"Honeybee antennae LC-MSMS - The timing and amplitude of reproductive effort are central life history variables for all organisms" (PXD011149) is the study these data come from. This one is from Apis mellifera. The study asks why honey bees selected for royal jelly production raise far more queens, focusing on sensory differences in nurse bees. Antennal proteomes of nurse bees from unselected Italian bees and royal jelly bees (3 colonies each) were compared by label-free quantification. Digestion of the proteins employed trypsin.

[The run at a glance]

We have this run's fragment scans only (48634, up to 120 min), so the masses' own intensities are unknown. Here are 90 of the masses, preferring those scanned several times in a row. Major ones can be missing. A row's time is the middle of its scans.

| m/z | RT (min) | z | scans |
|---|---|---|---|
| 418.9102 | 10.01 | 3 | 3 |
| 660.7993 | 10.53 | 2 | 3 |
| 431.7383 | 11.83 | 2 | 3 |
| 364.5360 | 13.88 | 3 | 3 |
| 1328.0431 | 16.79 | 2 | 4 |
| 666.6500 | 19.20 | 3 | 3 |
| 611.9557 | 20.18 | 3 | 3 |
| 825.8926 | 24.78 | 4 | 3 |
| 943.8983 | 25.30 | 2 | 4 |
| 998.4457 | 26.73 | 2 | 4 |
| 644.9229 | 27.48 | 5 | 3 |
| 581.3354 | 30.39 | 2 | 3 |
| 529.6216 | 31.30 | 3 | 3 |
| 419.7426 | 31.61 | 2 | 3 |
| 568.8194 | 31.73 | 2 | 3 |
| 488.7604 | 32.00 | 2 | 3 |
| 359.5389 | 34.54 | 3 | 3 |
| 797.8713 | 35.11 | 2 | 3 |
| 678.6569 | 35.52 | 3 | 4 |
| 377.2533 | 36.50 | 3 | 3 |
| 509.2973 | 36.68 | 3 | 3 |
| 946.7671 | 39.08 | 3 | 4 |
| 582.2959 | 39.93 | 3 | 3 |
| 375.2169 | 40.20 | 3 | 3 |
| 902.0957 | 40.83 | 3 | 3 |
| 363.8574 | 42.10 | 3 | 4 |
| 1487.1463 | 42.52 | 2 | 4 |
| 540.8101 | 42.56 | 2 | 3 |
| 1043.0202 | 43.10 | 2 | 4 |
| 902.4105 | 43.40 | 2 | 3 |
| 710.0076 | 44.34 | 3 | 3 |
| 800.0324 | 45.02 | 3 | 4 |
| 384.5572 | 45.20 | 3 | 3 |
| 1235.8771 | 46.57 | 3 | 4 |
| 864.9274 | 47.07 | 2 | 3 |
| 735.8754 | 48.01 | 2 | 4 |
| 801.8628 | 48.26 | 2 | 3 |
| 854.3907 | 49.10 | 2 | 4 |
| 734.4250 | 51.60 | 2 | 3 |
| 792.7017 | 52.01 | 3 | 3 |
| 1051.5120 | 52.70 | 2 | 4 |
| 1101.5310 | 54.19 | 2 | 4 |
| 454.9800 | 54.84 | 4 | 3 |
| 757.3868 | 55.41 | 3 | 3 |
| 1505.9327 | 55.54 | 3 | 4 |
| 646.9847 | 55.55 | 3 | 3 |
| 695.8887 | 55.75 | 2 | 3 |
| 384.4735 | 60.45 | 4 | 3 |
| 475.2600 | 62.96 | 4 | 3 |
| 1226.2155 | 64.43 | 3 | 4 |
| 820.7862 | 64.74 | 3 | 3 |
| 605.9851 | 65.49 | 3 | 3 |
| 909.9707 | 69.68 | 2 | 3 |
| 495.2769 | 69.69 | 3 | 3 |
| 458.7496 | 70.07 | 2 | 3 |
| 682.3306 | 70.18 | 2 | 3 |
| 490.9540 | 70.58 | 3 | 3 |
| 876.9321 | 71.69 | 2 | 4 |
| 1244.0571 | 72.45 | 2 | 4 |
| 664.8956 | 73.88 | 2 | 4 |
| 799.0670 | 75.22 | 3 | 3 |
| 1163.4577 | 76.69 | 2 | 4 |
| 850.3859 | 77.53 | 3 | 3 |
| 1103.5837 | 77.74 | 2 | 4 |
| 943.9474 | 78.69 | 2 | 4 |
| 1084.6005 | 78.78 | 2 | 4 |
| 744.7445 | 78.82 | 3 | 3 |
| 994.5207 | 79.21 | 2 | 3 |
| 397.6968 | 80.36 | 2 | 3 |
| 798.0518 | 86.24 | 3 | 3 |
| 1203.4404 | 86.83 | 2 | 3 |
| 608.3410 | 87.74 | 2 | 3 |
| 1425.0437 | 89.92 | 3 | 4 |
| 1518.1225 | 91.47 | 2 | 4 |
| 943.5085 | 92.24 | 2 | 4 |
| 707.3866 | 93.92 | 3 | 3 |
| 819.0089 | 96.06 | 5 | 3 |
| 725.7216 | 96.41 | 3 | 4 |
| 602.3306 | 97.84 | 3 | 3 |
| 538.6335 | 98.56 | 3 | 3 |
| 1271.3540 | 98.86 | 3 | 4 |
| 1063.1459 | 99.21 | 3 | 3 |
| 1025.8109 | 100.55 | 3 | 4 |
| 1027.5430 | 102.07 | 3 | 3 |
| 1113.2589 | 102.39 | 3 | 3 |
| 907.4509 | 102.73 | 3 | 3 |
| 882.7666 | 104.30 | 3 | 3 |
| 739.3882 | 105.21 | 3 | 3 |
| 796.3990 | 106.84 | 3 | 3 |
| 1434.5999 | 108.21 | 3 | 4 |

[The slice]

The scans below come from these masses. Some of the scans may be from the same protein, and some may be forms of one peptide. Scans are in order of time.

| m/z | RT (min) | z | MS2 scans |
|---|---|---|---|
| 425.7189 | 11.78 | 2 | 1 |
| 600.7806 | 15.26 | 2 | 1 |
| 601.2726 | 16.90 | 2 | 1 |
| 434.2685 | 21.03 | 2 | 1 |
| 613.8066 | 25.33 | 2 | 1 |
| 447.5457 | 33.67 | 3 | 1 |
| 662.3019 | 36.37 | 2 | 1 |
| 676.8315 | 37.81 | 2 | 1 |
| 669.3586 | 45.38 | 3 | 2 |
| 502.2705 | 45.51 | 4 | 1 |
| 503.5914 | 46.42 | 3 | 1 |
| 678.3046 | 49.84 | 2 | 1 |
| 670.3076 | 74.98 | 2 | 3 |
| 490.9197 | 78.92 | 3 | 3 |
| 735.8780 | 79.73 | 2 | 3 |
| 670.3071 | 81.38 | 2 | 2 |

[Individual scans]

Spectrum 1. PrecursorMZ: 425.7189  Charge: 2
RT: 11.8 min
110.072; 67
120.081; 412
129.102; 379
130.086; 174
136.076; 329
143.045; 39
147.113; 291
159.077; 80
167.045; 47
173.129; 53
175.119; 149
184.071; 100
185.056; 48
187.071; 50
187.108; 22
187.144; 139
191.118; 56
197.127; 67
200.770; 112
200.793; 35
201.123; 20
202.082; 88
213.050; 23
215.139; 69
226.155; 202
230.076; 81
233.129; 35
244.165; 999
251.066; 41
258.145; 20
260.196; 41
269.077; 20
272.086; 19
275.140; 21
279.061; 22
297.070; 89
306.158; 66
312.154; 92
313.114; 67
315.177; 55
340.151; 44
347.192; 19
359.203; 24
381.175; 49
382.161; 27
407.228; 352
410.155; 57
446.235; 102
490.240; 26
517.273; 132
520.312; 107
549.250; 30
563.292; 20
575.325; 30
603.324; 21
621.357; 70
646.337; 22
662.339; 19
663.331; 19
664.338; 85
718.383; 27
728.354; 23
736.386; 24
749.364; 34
Fragment assignments:
ion	m/z
y1-H2O	129.102
y1-NH3	130.086
Y immonium	136.076
y1	147.113
internal TL-CO	187.144
internal TL-H2O	197.127
a2	202.082
b2-NH3	213.050
internal TL	215.139
y2-H2O	226.155
b2	230.076
y2	244.165
b3-H2O	313.114
y3	407.228
y4	520.312
y5	621.357
y6-H2O	718.383
y6	736.386
First choice: NDTLYPK (near certain, 99%)
Protein: Glutathione S-transferase D1 isoform X1 (409490, A0A7M7GUY7)
Likely interfering peptide: DAFASPSR/2 at m/z 425.71, with y1 175.119, b2 187.071, y3 359.203, y4 446.235, y5 517.273, y6 664.338

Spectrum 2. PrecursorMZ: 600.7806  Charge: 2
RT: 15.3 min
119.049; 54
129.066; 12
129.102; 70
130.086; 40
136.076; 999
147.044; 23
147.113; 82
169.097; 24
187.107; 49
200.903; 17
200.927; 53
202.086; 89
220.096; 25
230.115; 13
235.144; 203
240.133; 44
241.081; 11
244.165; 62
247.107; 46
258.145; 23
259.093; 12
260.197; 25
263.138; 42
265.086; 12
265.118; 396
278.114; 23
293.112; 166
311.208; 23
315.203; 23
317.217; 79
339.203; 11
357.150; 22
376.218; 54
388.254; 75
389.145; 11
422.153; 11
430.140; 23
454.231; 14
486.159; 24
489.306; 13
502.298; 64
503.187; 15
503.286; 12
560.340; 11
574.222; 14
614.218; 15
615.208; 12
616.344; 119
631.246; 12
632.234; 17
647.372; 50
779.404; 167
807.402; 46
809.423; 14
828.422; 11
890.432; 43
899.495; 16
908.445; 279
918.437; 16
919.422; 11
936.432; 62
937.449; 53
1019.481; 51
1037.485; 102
Fragment assignments:
ion	m/z
internal AG	129.066
y1-H2O	129.102
y1-NH3	130.086
Y immonium	136.076
y1	147.113
internal EE-H2O	241.081
internal EE	259.093
y2	260.197
a2	265.118
internal YN	278.114
b2	293.112
y3	317.217
internal NNAG	357.150
y4	388.254
b3	422.153
y5	502.298
y6	616.344
y7	779.404
y8-H2O	890.432
y8	908.445
y9-H2O	1019.481
y9	1037.485
First choice: YEEYNNAGLK (near certain, 99%)
Protein: Glutathione S-transferase D1 isoform X1 (409490, A0A7M7GUY7)

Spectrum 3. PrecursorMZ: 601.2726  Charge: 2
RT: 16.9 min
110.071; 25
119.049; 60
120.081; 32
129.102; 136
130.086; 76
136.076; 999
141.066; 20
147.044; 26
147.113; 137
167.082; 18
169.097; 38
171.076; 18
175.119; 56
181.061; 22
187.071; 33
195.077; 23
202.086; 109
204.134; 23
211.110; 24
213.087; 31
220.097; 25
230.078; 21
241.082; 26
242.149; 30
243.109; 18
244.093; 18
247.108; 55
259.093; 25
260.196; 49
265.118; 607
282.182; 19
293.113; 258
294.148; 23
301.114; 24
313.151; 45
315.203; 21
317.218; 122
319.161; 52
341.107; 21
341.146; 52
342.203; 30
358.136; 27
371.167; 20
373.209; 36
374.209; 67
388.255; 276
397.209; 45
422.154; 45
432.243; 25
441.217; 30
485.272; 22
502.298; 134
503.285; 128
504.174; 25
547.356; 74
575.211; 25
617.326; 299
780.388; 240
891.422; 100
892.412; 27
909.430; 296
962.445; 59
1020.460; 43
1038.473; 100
Compared with scan 2, this peptide measures about 0.98 Da heavier. Shared peaks include that scan's b2, b3, y1, y2, y3, y4 and y5. Moved by the same mass: scan 2's y6 to 617.326, y7 to 780.388, y8 to 909.430, y9 to 1038.473.
Fragment assignments:
ion	m/z
y1-H2O	129.102
y1-NH3	130.086
Y immonium	136.076
y1	147.113
internal N(+0.98)N	230.078
internal EE-H2O	241.082
internal AGL	242.149
internal NAG	243.109
internal EE	259.093
y2	260.196
a2	265.118
b2	293.113
internal N(+0.98)NA	301.114
y3	317.218
internal N(+0.98)NAG	358.136
y4	388.255
b3	422.154
y5-NH3	485.272
y5	502.298
y6	617.326
y7	780.388
y8-H2O	891.422
y8-NH3	892.412
y8	909.430
y9-H2O	1020.460
y9	1038.473
First choice: YEEYN(+0.98)NAGLK (very likely, 85%); YEEYNN(+0.98)AGLK (long shot, 10%)
Localization is not certain.
Protein: Glutathione S-transferase D1 isoform X1 (409490, A0A7M7GUY7)

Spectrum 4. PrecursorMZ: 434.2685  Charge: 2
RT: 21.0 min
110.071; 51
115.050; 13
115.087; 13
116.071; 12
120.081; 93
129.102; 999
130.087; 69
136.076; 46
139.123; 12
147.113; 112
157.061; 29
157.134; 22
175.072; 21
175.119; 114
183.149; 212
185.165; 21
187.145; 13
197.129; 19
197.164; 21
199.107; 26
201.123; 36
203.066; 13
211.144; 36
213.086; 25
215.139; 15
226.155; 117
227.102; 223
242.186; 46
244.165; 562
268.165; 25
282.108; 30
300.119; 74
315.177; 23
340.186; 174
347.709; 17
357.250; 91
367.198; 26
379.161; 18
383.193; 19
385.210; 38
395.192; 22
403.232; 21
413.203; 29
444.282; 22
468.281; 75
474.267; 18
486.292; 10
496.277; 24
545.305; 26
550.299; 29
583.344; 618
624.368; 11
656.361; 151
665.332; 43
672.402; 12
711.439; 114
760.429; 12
Fragment assignments:
ion	m/z
a1	129.102
y1-NH3	130.087
y1	147.113
internal IP-CO	183.149
internal PE-CO	199.107
internal IP	211.144
y2-H2O	226.155
internal PE	227.102
y2	244.165
b2-NH3	268.165
internal PEI	340.186
y6-NH3^2	347.709
y3	357.250
y4-H2O	468.281
y4	486.292
y5	583.344
b5	624.368
y6	711.439
First choice: (+43.01)-IKPEIPK (very likely, 90%)
Protein: Glutathione S-transferase D1 isoform X1 (409490, A0A7M7GUY7)

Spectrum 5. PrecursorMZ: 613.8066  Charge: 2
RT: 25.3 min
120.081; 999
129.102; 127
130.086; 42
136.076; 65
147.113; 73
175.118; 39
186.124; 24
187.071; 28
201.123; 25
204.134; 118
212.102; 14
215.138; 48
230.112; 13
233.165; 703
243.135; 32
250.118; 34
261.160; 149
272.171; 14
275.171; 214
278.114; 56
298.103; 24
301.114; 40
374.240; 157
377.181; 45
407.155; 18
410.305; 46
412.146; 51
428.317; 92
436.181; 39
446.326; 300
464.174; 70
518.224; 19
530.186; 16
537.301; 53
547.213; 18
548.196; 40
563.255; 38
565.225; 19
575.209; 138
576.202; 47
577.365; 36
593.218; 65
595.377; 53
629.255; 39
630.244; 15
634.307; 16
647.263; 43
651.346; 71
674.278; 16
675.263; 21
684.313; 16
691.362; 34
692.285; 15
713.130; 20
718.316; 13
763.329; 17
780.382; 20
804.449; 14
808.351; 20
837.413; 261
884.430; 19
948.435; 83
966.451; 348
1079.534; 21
Fragment assignments:
ion	m/z
F immonium	120.081
y1-H2O	129.102
y1-NH3	130.086
Y immonium	136.076
y1	147.113
y2-H2O	186.124
internal EG	187.071
y2	204.134
internal LE-CO	215.138
a2	233.165
internal LE	243.135
internal NY-CO	250.118
b2	261.160
y3	275.171
internal NY	278.114
internal GEN	301.114
y4	374.240
internal NYV	377.181
internal ENY	407.155
internal GENY	464.174
y5	537.301
y6	651.346
y7	780.382
y8	837.413
y9-H2O	948.435
y9	966.451
y10	1079.534
First choice: FLEGENYVAGK (near certain, 99%)
Protein: Glutathione S-transferase D1 isoform X1 (409490, A0A7M7GUY7)

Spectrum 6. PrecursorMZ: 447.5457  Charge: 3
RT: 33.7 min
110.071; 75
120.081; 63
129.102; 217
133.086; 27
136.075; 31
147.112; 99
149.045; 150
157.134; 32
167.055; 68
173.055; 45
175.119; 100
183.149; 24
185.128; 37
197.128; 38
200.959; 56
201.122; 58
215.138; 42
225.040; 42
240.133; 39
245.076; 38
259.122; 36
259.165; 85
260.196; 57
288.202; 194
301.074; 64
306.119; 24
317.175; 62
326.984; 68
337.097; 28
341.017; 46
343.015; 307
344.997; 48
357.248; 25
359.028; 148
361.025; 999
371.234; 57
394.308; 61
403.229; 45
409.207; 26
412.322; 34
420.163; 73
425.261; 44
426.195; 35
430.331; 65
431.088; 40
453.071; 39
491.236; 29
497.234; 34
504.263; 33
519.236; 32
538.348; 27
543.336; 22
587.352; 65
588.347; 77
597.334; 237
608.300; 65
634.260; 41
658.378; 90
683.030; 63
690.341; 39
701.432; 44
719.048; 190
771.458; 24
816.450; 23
Fragment assignments:
ion	m/z
H immonium	110.071
y1-H2O	129.102
y1	147.112
y2	260.196
b3-NH3	306.119
y3-H2O	371.234
b4-NH3	420.163
y4	504.263
b5-NH3	519.236
b6-NH3	634.260
y5	690.341
First choice: QGHNVDWDELK (very likely, 90%)
Protein: pyridoxal 5'-phosphate synthase (551533, A0A7M7GNY9)

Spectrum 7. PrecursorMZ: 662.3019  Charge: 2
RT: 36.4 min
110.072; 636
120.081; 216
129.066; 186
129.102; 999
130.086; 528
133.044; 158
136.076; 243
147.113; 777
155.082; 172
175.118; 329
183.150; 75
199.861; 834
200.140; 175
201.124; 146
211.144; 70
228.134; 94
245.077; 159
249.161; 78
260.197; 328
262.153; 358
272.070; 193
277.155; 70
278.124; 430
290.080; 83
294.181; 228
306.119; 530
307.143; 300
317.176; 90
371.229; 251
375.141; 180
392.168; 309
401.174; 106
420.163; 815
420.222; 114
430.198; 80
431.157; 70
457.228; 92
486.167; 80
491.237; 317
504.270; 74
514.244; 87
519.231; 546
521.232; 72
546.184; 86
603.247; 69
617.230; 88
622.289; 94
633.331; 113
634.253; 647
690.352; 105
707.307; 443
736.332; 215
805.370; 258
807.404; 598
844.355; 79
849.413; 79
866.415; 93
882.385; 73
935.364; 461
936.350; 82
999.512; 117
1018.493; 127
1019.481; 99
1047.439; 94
Against scan 6, the neutral mass is about 17.03 Da lighter. Shared peaks include scan 6's y1, y2, y4 and y5.
Fragment assignments:
ion	m/z
H immonium	110.072
y1-H2O	129.102
y1-NH3	130.086
y1	147.113
internal DE	245.077
y2	260.197
a3	278.124
b3	306.119
y3-H2O	371.229
a4	392.168
b4	420.163
internal WDE	431.157
a5	491.237
y4	504.270
b5	519.231
internal DWDE	546.184
b6-NH3	617.230
b6	634.253
y5	690.352
y6	805.370
b8	935.364
y8	1018.493
First choice: (-17.03)-QGHNVDWDELK (near certain, 99%)
Protein: pyridoxal 5'-phosphate synthase (551533, A0A7M7GNY9)

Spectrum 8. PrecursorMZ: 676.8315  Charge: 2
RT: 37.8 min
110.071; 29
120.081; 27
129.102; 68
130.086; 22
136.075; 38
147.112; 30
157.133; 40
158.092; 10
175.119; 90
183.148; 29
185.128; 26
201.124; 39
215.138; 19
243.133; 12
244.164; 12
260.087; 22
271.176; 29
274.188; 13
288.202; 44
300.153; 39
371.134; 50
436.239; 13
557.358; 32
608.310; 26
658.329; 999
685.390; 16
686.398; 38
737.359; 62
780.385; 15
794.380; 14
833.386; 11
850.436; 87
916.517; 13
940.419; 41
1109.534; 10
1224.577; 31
Fragment assignments:
ion	m/z
y1-H2O	129.102
y1-NH3	130.086
y1	147.112
a2	157.133
b2	185.128
b3	300.153
y4	436.239
y7	780.385
y8	940.419
First choice: ALDIC(+57.02)C(+57.02)LATTSK (very likely, 90%)
Protein: pyridoxal 5'-phosphate synthase (551533, A0A7M7GNY9)

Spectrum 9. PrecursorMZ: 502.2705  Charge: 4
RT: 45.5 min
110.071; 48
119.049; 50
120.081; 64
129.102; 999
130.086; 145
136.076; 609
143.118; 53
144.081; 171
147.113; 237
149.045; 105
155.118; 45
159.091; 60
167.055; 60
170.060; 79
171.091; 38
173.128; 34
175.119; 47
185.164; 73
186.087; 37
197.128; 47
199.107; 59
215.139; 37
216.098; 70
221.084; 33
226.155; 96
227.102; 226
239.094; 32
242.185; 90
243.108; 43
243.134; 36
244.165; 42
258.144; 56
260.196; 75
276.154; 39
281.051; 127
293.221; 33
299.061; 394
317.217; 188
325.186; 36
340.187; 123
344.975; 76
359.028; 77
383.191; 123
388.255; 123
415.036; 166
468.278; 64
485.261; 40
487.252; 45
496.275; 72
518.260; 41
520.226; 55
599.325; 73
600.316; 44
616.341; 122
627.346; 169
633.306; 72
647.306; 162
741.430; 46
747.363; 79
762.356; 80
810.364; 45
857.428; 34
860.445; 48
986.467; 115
Compared with scan 2, the neutral mass is about 805.51 Da heavier. Recurring here: scan 2's y1, y2, y3, y4 and y6.
Fragment assignments:
ion	m/z
y1-H2O	129.102
y1-NH3	130.086
Y immonium	136.076
y1	147.113
b2	242.185
internal NAG	243.108
y2	260.196
y3	317.217
internal PEI	340.187
y4	388.255
b4	468.278
internal PKYE	518.260
y6	616.341
internal PKYEE	647.306
internal PKYEEY	810.364
First choice: IKPEIPKYEEYNNAGLK (very likely, 90%)
Protein: Glutathione S-transferase D1 isoform X1 (409490, A0A7M7GUY7)

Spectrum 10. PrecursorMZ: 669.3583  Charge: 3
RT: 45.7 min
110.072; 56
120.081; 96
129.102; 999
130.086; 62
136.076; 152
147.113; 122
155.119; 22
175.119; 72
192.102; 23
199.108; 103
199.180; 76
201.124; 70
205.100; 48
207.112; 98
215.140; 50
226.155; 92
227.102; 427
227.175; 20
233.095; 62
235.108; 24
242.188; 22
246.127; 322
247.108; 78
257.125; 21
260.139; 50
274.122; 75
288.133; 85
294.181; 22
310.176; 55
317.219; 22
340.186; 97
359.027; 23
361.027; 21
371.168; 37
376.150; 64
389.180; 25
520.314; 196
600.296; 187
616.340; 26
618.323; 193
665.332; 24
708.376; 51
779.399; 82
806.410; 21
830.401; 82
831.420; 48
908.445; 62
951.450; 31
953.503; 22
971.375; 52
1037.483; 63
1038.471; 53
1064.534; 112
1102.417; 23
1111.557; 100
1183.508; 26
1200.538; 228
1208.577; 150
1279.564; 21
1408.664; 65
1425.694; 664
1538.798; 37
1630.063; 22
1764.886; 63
The same neutral mass as scan 9, in a different charge state and at about the same time. Recurring here: scan 9's b2, y1, y3 and y6.
Fragment assignments:
ion	m/z
y1-H2O	129.102
y1-NH3	130.086
Y immonium	136.076
y1	147.113
b2	242.188
y3	317.219
internal PEI	340.186
y6	616.340
y7	779.399
y8	908.445
y9	1037.483
y10-NH3	1183.508
y10	1200.538
y12-NH3	1408.664
y12	1425.694
y13	1538.798
y15	1764.886
First choice: IKPEIPKYEEYNNAGLK (near certain, 99%)
Protein: Glutathione S-transferase D1 isoform X1 (409490, A0A7M7GUY7)

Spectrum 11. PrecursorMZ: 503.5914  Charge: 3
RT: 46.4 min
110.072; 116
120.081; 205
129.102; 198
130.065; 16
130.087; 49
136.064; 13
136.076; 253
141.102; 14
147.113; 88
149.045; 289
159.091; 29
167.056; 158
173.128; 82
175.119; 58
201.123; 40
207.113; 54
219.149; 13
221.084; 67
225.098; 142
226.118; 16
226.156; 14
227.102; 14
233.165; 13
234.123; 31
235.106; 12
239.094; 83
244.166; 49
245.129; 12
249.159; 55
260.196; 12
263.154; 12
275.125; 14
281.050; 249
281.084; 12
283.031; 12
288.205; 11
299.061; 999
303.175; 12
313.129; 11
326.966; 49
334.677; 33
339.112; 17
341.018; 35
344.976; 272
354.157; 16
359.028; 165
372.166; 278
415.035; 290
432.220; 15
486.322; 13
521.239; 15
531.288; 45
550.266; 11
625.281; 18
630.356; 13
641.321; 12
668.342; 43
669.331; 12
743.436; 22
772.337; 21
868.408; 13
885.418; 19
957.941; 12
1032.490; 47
Fragment assignments:
ion	m/z
H immonium	110.072
F immonium	120.081
y1-H2O	129.102
y1-NH3	130.087
Y immonium	136.076
y1	147.113
a2	249.159
y4	521.239
y6	772.337
y7-NH3	868.408
y7	885.418
y8	1032.490
First choice: LYTVFLNHEMNK (likely, 80%)
Protein: BAI1-associated protein 3 isoform X1 (LOC408914, A0A7M7ML14), if the peptide is right

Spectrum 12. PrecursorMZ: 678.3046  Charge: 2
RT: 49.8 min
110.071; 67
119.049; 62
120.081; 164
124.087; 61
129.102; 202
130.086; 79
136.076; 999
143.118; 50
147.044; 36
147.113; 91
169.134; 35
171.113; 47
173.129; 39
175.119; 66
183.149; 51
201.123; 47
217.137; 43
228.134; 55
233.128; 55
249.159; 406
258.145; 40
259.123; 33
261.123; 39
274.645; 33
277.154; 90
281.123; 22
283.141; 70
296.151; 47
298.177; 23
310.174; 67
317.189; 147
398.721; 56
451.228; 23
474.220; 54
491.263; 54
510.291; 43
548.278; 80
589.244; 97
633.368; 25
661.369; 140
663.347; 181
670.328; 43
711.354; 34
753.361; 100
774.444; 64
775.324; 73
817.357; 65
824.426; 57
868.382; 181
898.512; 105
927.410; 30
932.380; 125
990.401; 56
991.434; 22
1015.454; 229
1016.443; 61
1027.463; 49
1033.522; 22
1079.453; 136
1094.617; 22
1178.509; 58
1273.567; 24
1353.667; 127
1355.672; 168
Fragment assignments:
ion	m/z
F immonium	120.081
y1-H2O	129.102
y1-NH3	130.086
Y immonium	136.076
y1	147.113
a2	249.159
b2	277.154
y2	310.174
y4	510.291
y5	670.328
y6-CH4SO	753.361
y6	817.357
y7-CH4SO	868.382
y7	932.380
y8-CH4SO	1015.454
y8	1079.453
First choice: LYFDM(+15.99)C(+57.02)SLYK (near certain, 99%)
Protein: Glutathione S-transferase D1 isoform X1 (409490, A0A7M7GUY7)

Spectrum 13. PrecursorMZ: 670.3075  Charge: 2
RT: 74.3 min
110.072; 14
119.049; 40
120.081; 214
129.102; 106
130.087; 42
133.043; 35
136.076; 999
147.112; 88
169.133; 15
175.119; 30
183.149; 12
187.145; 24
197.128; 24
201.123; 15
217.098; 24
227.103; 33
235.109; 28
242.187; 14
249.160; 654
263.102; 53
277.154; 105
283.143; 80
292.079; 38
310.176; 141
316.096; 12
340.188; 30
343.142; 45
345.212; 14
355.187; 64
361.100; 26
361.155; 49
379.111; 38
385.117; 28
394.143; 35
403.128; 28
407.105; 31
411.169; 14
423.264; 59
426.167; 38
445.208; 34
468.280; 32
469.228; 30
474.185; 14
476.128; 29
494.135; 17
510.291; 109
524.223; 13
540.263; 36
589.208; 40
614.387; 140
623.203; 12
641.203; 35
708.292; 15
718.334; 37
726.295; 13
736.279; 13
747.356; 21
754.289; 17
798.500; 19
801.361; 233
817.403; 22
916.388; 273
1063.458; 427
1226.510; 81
Against scan 12, the neutral mass is about 15.99 Da lighter. Recurring here: that scan's b2, y1, y2 and y4. Shifted by that mass: that scan's y6 to 801.361, y7 to 916.388, y8 to 1063.458.
Fragment assignments:
ion	m/z
F immonium	120.081
y1-H2O	129.102
y1-NH3	130.087
C(cam) immonium	133.043
Y immonium	136.076
y1	147.112
internal SL	201.123
internal FD-CO	235.109
a2	249.160
internal FD	263.102
b2	277.154
internal MC(+57.02)	292.079
y2	310.176
internal C(+57.02)SL-H2O	343.142
internal MC(+57.02)S-H2O	361.100
internal C(+57.02)SL	361.155
internal MC(+57.02)S	379.111
internal FDM	394.143
internal DMC(+57.02)	407.105
y3	423.264
internal YFD	426.167
internal DMC(+57.02)S	494.135
y4	510.291
y6	801.361
y7	916.388
y8	1063.458
y9	1226.510
First choice: LYFDMC(+57.02)SLYK (near certain, 99%)
Protein: Glutathione S-transferase D1 isoform X1 (409490, A0A7M7GUY7)

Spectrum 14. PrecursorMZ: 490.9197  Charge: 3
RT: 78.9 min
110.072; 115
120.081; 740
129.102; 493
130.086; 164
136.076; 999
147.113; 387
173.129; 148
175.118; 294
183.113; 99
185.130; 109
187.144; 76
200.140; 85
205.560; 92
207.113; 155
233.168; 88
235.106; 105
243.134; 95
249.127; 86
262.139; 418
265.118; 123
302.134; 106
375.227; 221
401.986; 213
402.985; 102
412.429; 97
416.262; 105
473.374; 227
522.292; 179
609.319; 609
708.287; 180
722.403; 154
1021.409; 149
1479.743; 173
Fragment assignments:
ion	m/z
F immonium	120.081
y1-H2O	129.102
y1-NH3	130.086
Y immonium	136.076
y1	147.113
internal AL	185.130
internal SF-CO	207.113
internal SF	235.106
y2	262.139
a2	265.118
y3	375.227
y4	522.292
y5	609.319
y6	722.403
First choice: YENIGTALSFLDK (near certain, 99%)
Protein: Glutathione S-transferase D1 isoform X1 (409490, A0A7M7GUY7)

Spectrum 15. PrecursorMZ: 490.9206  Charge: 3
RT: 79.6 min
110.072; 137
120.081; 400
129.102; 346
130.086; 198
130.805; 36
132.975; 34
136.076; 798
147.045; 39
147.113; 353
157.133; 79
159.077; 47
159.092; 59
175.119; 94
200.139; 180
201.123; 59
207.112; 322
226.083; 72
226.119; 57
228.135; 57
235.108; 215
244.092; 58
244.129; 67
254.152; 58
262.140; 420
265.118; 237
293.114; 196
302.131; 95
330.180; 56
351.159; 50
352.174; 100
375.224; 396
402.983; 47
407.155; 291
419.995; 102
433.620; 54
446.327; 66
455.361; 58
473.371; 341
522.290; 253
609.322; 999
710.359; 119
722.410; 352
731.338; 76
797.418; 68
The same precursor as scan 14. The peaks in common include scan 14's y1, y2, y3, y4, y5 and y6.
Fragment assignments:
ion	m/z
F immonium	120.081
y1-H2O	129.102
y1-NH3	130.086
Y immonium	136.076
y1	147.113
internal GT	159.077
internal NI-CO	200.139
internal LS	201.123
internal SF-CO	207.112
internal EN-H2O	226.083
internal NI	228.135
internal SF	235.108
internal EN	244.092
y2-H2O	244.129
y2	262.140
a2	265.118
b2	293.114
y3	375.224
b3	407.155
y4	522.290
y5	609.322
y6	722.410
b7-H2O	731.338
First choice: YENIGTALSFLDK (near certain, 99%)
Protein: Glutathione S-transferase D1 isoform X1 (409490, A0A7M7GUY7)

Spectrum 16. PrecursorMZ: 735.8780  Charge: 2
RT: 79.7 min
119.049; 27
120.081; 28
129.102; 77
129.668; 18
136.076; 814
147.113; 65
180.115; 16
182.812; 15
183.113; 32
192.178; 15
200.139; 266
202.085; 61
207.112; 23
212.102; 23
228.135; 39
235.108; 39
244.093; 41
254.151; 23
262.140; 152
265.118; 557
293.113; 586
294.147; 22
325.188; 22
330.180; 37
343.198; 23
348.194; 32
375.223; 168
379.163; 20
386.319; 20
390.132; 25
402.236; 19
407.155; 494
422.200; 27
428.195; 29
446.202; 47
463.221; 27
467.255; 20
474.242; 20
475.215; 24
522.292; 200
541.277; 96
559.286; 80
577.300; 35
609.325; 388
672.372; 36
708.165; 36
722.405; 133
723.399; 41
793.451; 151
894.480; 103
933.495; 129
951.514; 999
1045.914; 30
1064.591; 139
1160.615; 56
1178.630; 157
The same neutral mass as scan 15, at another charge and at about the same time. The peaks in common include that scan's b2, b3, y1, y2, y3, y4, y5 and y6.
Fragment assignments:
ion	m/z
F immonium	120.081
y1-H2O	129.102
Y immonium	136.076
y1	147.113
internal NI-CO	200.139
internal SF-CO	207.112
internal NI	228.135
internal SF	235.108
internal EN	244.093
y2	262.140
a2	265.118
b2	293.113
internal LSF-H2O	330.180
internal IGTA	343.198
internal LSF	348.194
y3	375.223
a3	379.163
b3-NH3	390.132
b3	407.155
internal SFLD	463.221
y9-H2O^2	467.255
y4	522.292
y5	609.325
y6	722.405
y7	793.451
y8	894.480
y9-H2O	933.495
y9	951.514
y10	1064.591
y11-H2O	1160.615
y11	1178.630
First choice: YENIGTALSFLDK (near certain, 99%)
Protein: Glutathione S-transferase D1 isoform X1 (409490, A0A7M7GUY7)

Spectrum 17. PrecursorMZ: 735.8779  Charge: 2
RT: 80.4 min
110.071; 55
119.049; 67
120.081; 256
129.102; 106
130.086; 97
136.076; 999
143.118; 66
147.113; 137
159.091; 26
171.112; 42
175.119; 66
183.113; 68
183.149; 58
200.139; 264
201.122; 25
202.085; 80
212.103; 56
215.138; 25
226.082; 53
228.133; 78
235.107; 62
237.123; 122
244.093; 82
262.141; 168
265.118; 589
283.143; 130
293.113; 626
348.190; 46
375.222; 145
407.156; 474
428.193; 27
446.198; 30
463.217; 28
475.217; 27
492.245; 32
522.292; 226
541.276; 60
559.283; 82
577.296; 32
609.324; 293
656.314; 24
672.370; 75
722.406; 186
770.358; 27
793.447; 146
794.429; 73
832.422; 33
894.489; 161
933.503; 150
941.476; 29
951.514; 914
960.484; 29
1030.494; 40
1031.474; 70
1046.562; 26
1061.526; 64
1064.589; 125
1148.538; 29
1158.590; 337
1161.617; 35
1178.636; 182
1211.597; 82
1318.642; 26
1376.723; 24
Same precursor as scan 16. The peaks in common include that scan's y4, y5, y6, y7, y8, y9, y10 and y11.
Fragment assignments:
ion	m/z
F immonium	120.081
y1-H2O	129.102
y1-NH3	130.086
Y immonium	136.076
internal IG-CO	143.118
y1	147.113
internal IG	171.112
internal LS-H2O	183.113
internal NI-CO	200.139
internal LS	201.122
internal EN-H2O	226.082
internal NI	228.133
internal SF	235.107
internal EN	244.093
y2	262.141
a2	265.118
b2	293.113
internal LSF	348.190
y3	375.222
b3	407.156
internal SFLD	463.217
y4	522.292
y5	609.324
y6	722.406
y7	793.447
y8	894.489
y9-H2O	933.503
y9	951.514
y10	1064.589
y11-NH3	1161.617
y11	1178.636
First choice: YENIGTALSFLDK (near certain, 99%)
Protein: Glutathione S-transferase D1 isoform X1 (409490, A0A7M7GUY7)

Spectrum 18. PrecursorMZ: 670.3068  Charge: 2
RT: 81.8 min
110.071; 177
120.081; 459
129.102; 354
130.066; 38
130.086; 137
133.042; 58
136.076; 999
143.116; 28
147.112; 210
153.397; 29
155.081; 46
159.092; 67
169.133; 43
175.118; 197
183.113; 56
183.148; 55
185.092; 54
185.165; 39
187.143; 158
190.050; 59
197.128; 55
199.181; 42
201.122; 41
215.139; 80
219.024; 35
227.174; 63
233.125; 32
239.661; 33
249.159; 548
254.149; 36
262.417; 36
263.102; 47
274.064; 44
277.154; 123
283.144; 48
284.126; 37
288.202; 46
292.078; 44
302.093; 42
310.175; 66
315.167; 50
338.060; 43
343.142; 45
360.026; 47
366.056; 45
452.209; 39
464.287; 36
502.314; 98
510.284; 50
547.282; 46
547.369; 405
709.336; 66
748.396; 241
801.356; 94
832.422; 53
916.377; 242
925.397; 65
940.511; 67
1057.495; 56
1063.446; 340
The same precursor as scan 13, but 8 min later. Shared peaks include that scan's b2, y1, y2, y4, y6, y7 and y8.
Fragment assignments:
ion	m/z
F immonium	120.081
y1-H2O	129.102
y1-NH3	130.086
C(cam) immonium	133.042
Y immonium	136.076
y1	147.112
internal SL-H2O	183.113
internal SL	201.122
a2	249.159
internal FD	263.102
b2	277.154
internal MC(+57.02)	292.078
y2	310.175
y4	510.284
y6	801.356
y7	916.377
y8	1063.446
First choice: LYFDMC(+57.02)SLYK (near certain, 99%)
Protein: Glutathione S-transferase D1 isoform X1 (409490, A0A7M7GUY7)

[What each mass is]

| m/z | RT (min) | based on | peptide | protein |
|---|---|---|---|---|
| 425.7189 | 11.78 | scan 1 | NDTLYPK | Glutathione S-transferase D1 isoform X1 (A0A7M7GUY7) |
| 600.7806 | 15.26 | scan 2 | YEEYNNAGLK | Glutathione S-transferase D1 isoform X1 (A0A7M7GUY7) |
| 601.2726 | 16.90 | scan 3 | YEEYN(+0.98)NAGLK (site uncertain) | Glutathione S-transferase D1 isoform X1 (A0A7M7GUY7) |
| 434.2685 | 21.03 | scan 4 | (+43.01)-IKPEIPK | Glutathione S-transferase D1 isoform X1 (A0A7M7GUY7) |
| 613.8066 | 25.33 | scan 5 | FLEGENYVAGK | Glutathione S-transferase D1 isoform X1 (A0A7M7GUY7) |
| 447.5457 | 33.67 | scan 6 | QGHNVDWDELK | pyridoxal 5'-phosphate synthase (A0A7M7GNY9) |
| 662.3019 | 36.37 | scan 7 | (-17.03)-QGHNVDWDELK | pyridoxal 5'-phosphate synthase (A0A7M7GNY9) |
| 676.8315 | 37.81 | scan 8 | ALDIC(+57.02)C(+57.02)LATTSK | pyridoxal 5'-phosphate synthase (A0A7M7GNY9) |
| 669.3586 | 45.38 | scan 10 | IKPEIPKYEEYNNAGLK | Glutathione S-transferase D1 isoform X1 (A0A7M7GUY7) |
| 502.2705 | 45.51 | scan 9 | IKPEIPKYEEYNNAGLK | Glutathione S-transferase D1 isoform X1 (A0A7M7GUY7) |
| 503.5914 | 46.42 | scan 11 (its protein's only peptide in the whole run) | LYTVFLNHEMNK (uncertain) | BAI1-associated protein 3 isoform X1 (A0A7M7ML14), if the peptide is right (rests on one peptide) |
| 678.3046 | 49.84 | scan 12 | LYFDM(+15.99)C(+57.02)SLYK | Glutathione S-transferase D1 isoform X1 (A0A7M7GUY7) |
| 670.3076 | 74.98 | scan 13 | LYFDMC(+57.02)SLYK | Glutathione S-transferase D1 isoform X1 (A0A7M7GUY7) |
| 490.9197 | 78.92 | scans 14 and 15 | YENIGTALSFLDK | Glutathione S-transferase D1 isoform X1 (A0A7M7GUY7) |
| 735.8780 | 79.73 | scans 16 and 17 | YENIGTALSFLDK | Glutathione S-transferase D1 isoform X1 (A0A7M7GUY7) |
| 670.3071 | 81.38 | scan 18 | LYFDMC(+57.02)SLYK | Glutathione S-transferase D1 isoform X1 (A0A7M7GUY7) |

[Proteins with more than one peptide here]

- Scans 1, 2, 3, 4, 5, 9, 10, 12, 13, 14, 15, 16, 17 and 18: 7 peptides of Glutathione S-transferase D1 isoform X1 (409490, A0A7M7GUY7). These scans cover residues 104-110, 122-131, 152-175 and 211-227 of its 240 residues.
- Scans 6, 7 and 8: 2 peptides of pyridoxal 5'-phosphate synthase (551533, A0A7M7GNY9). These scans cover residues 74-85 and 178-188 of its 253 residues.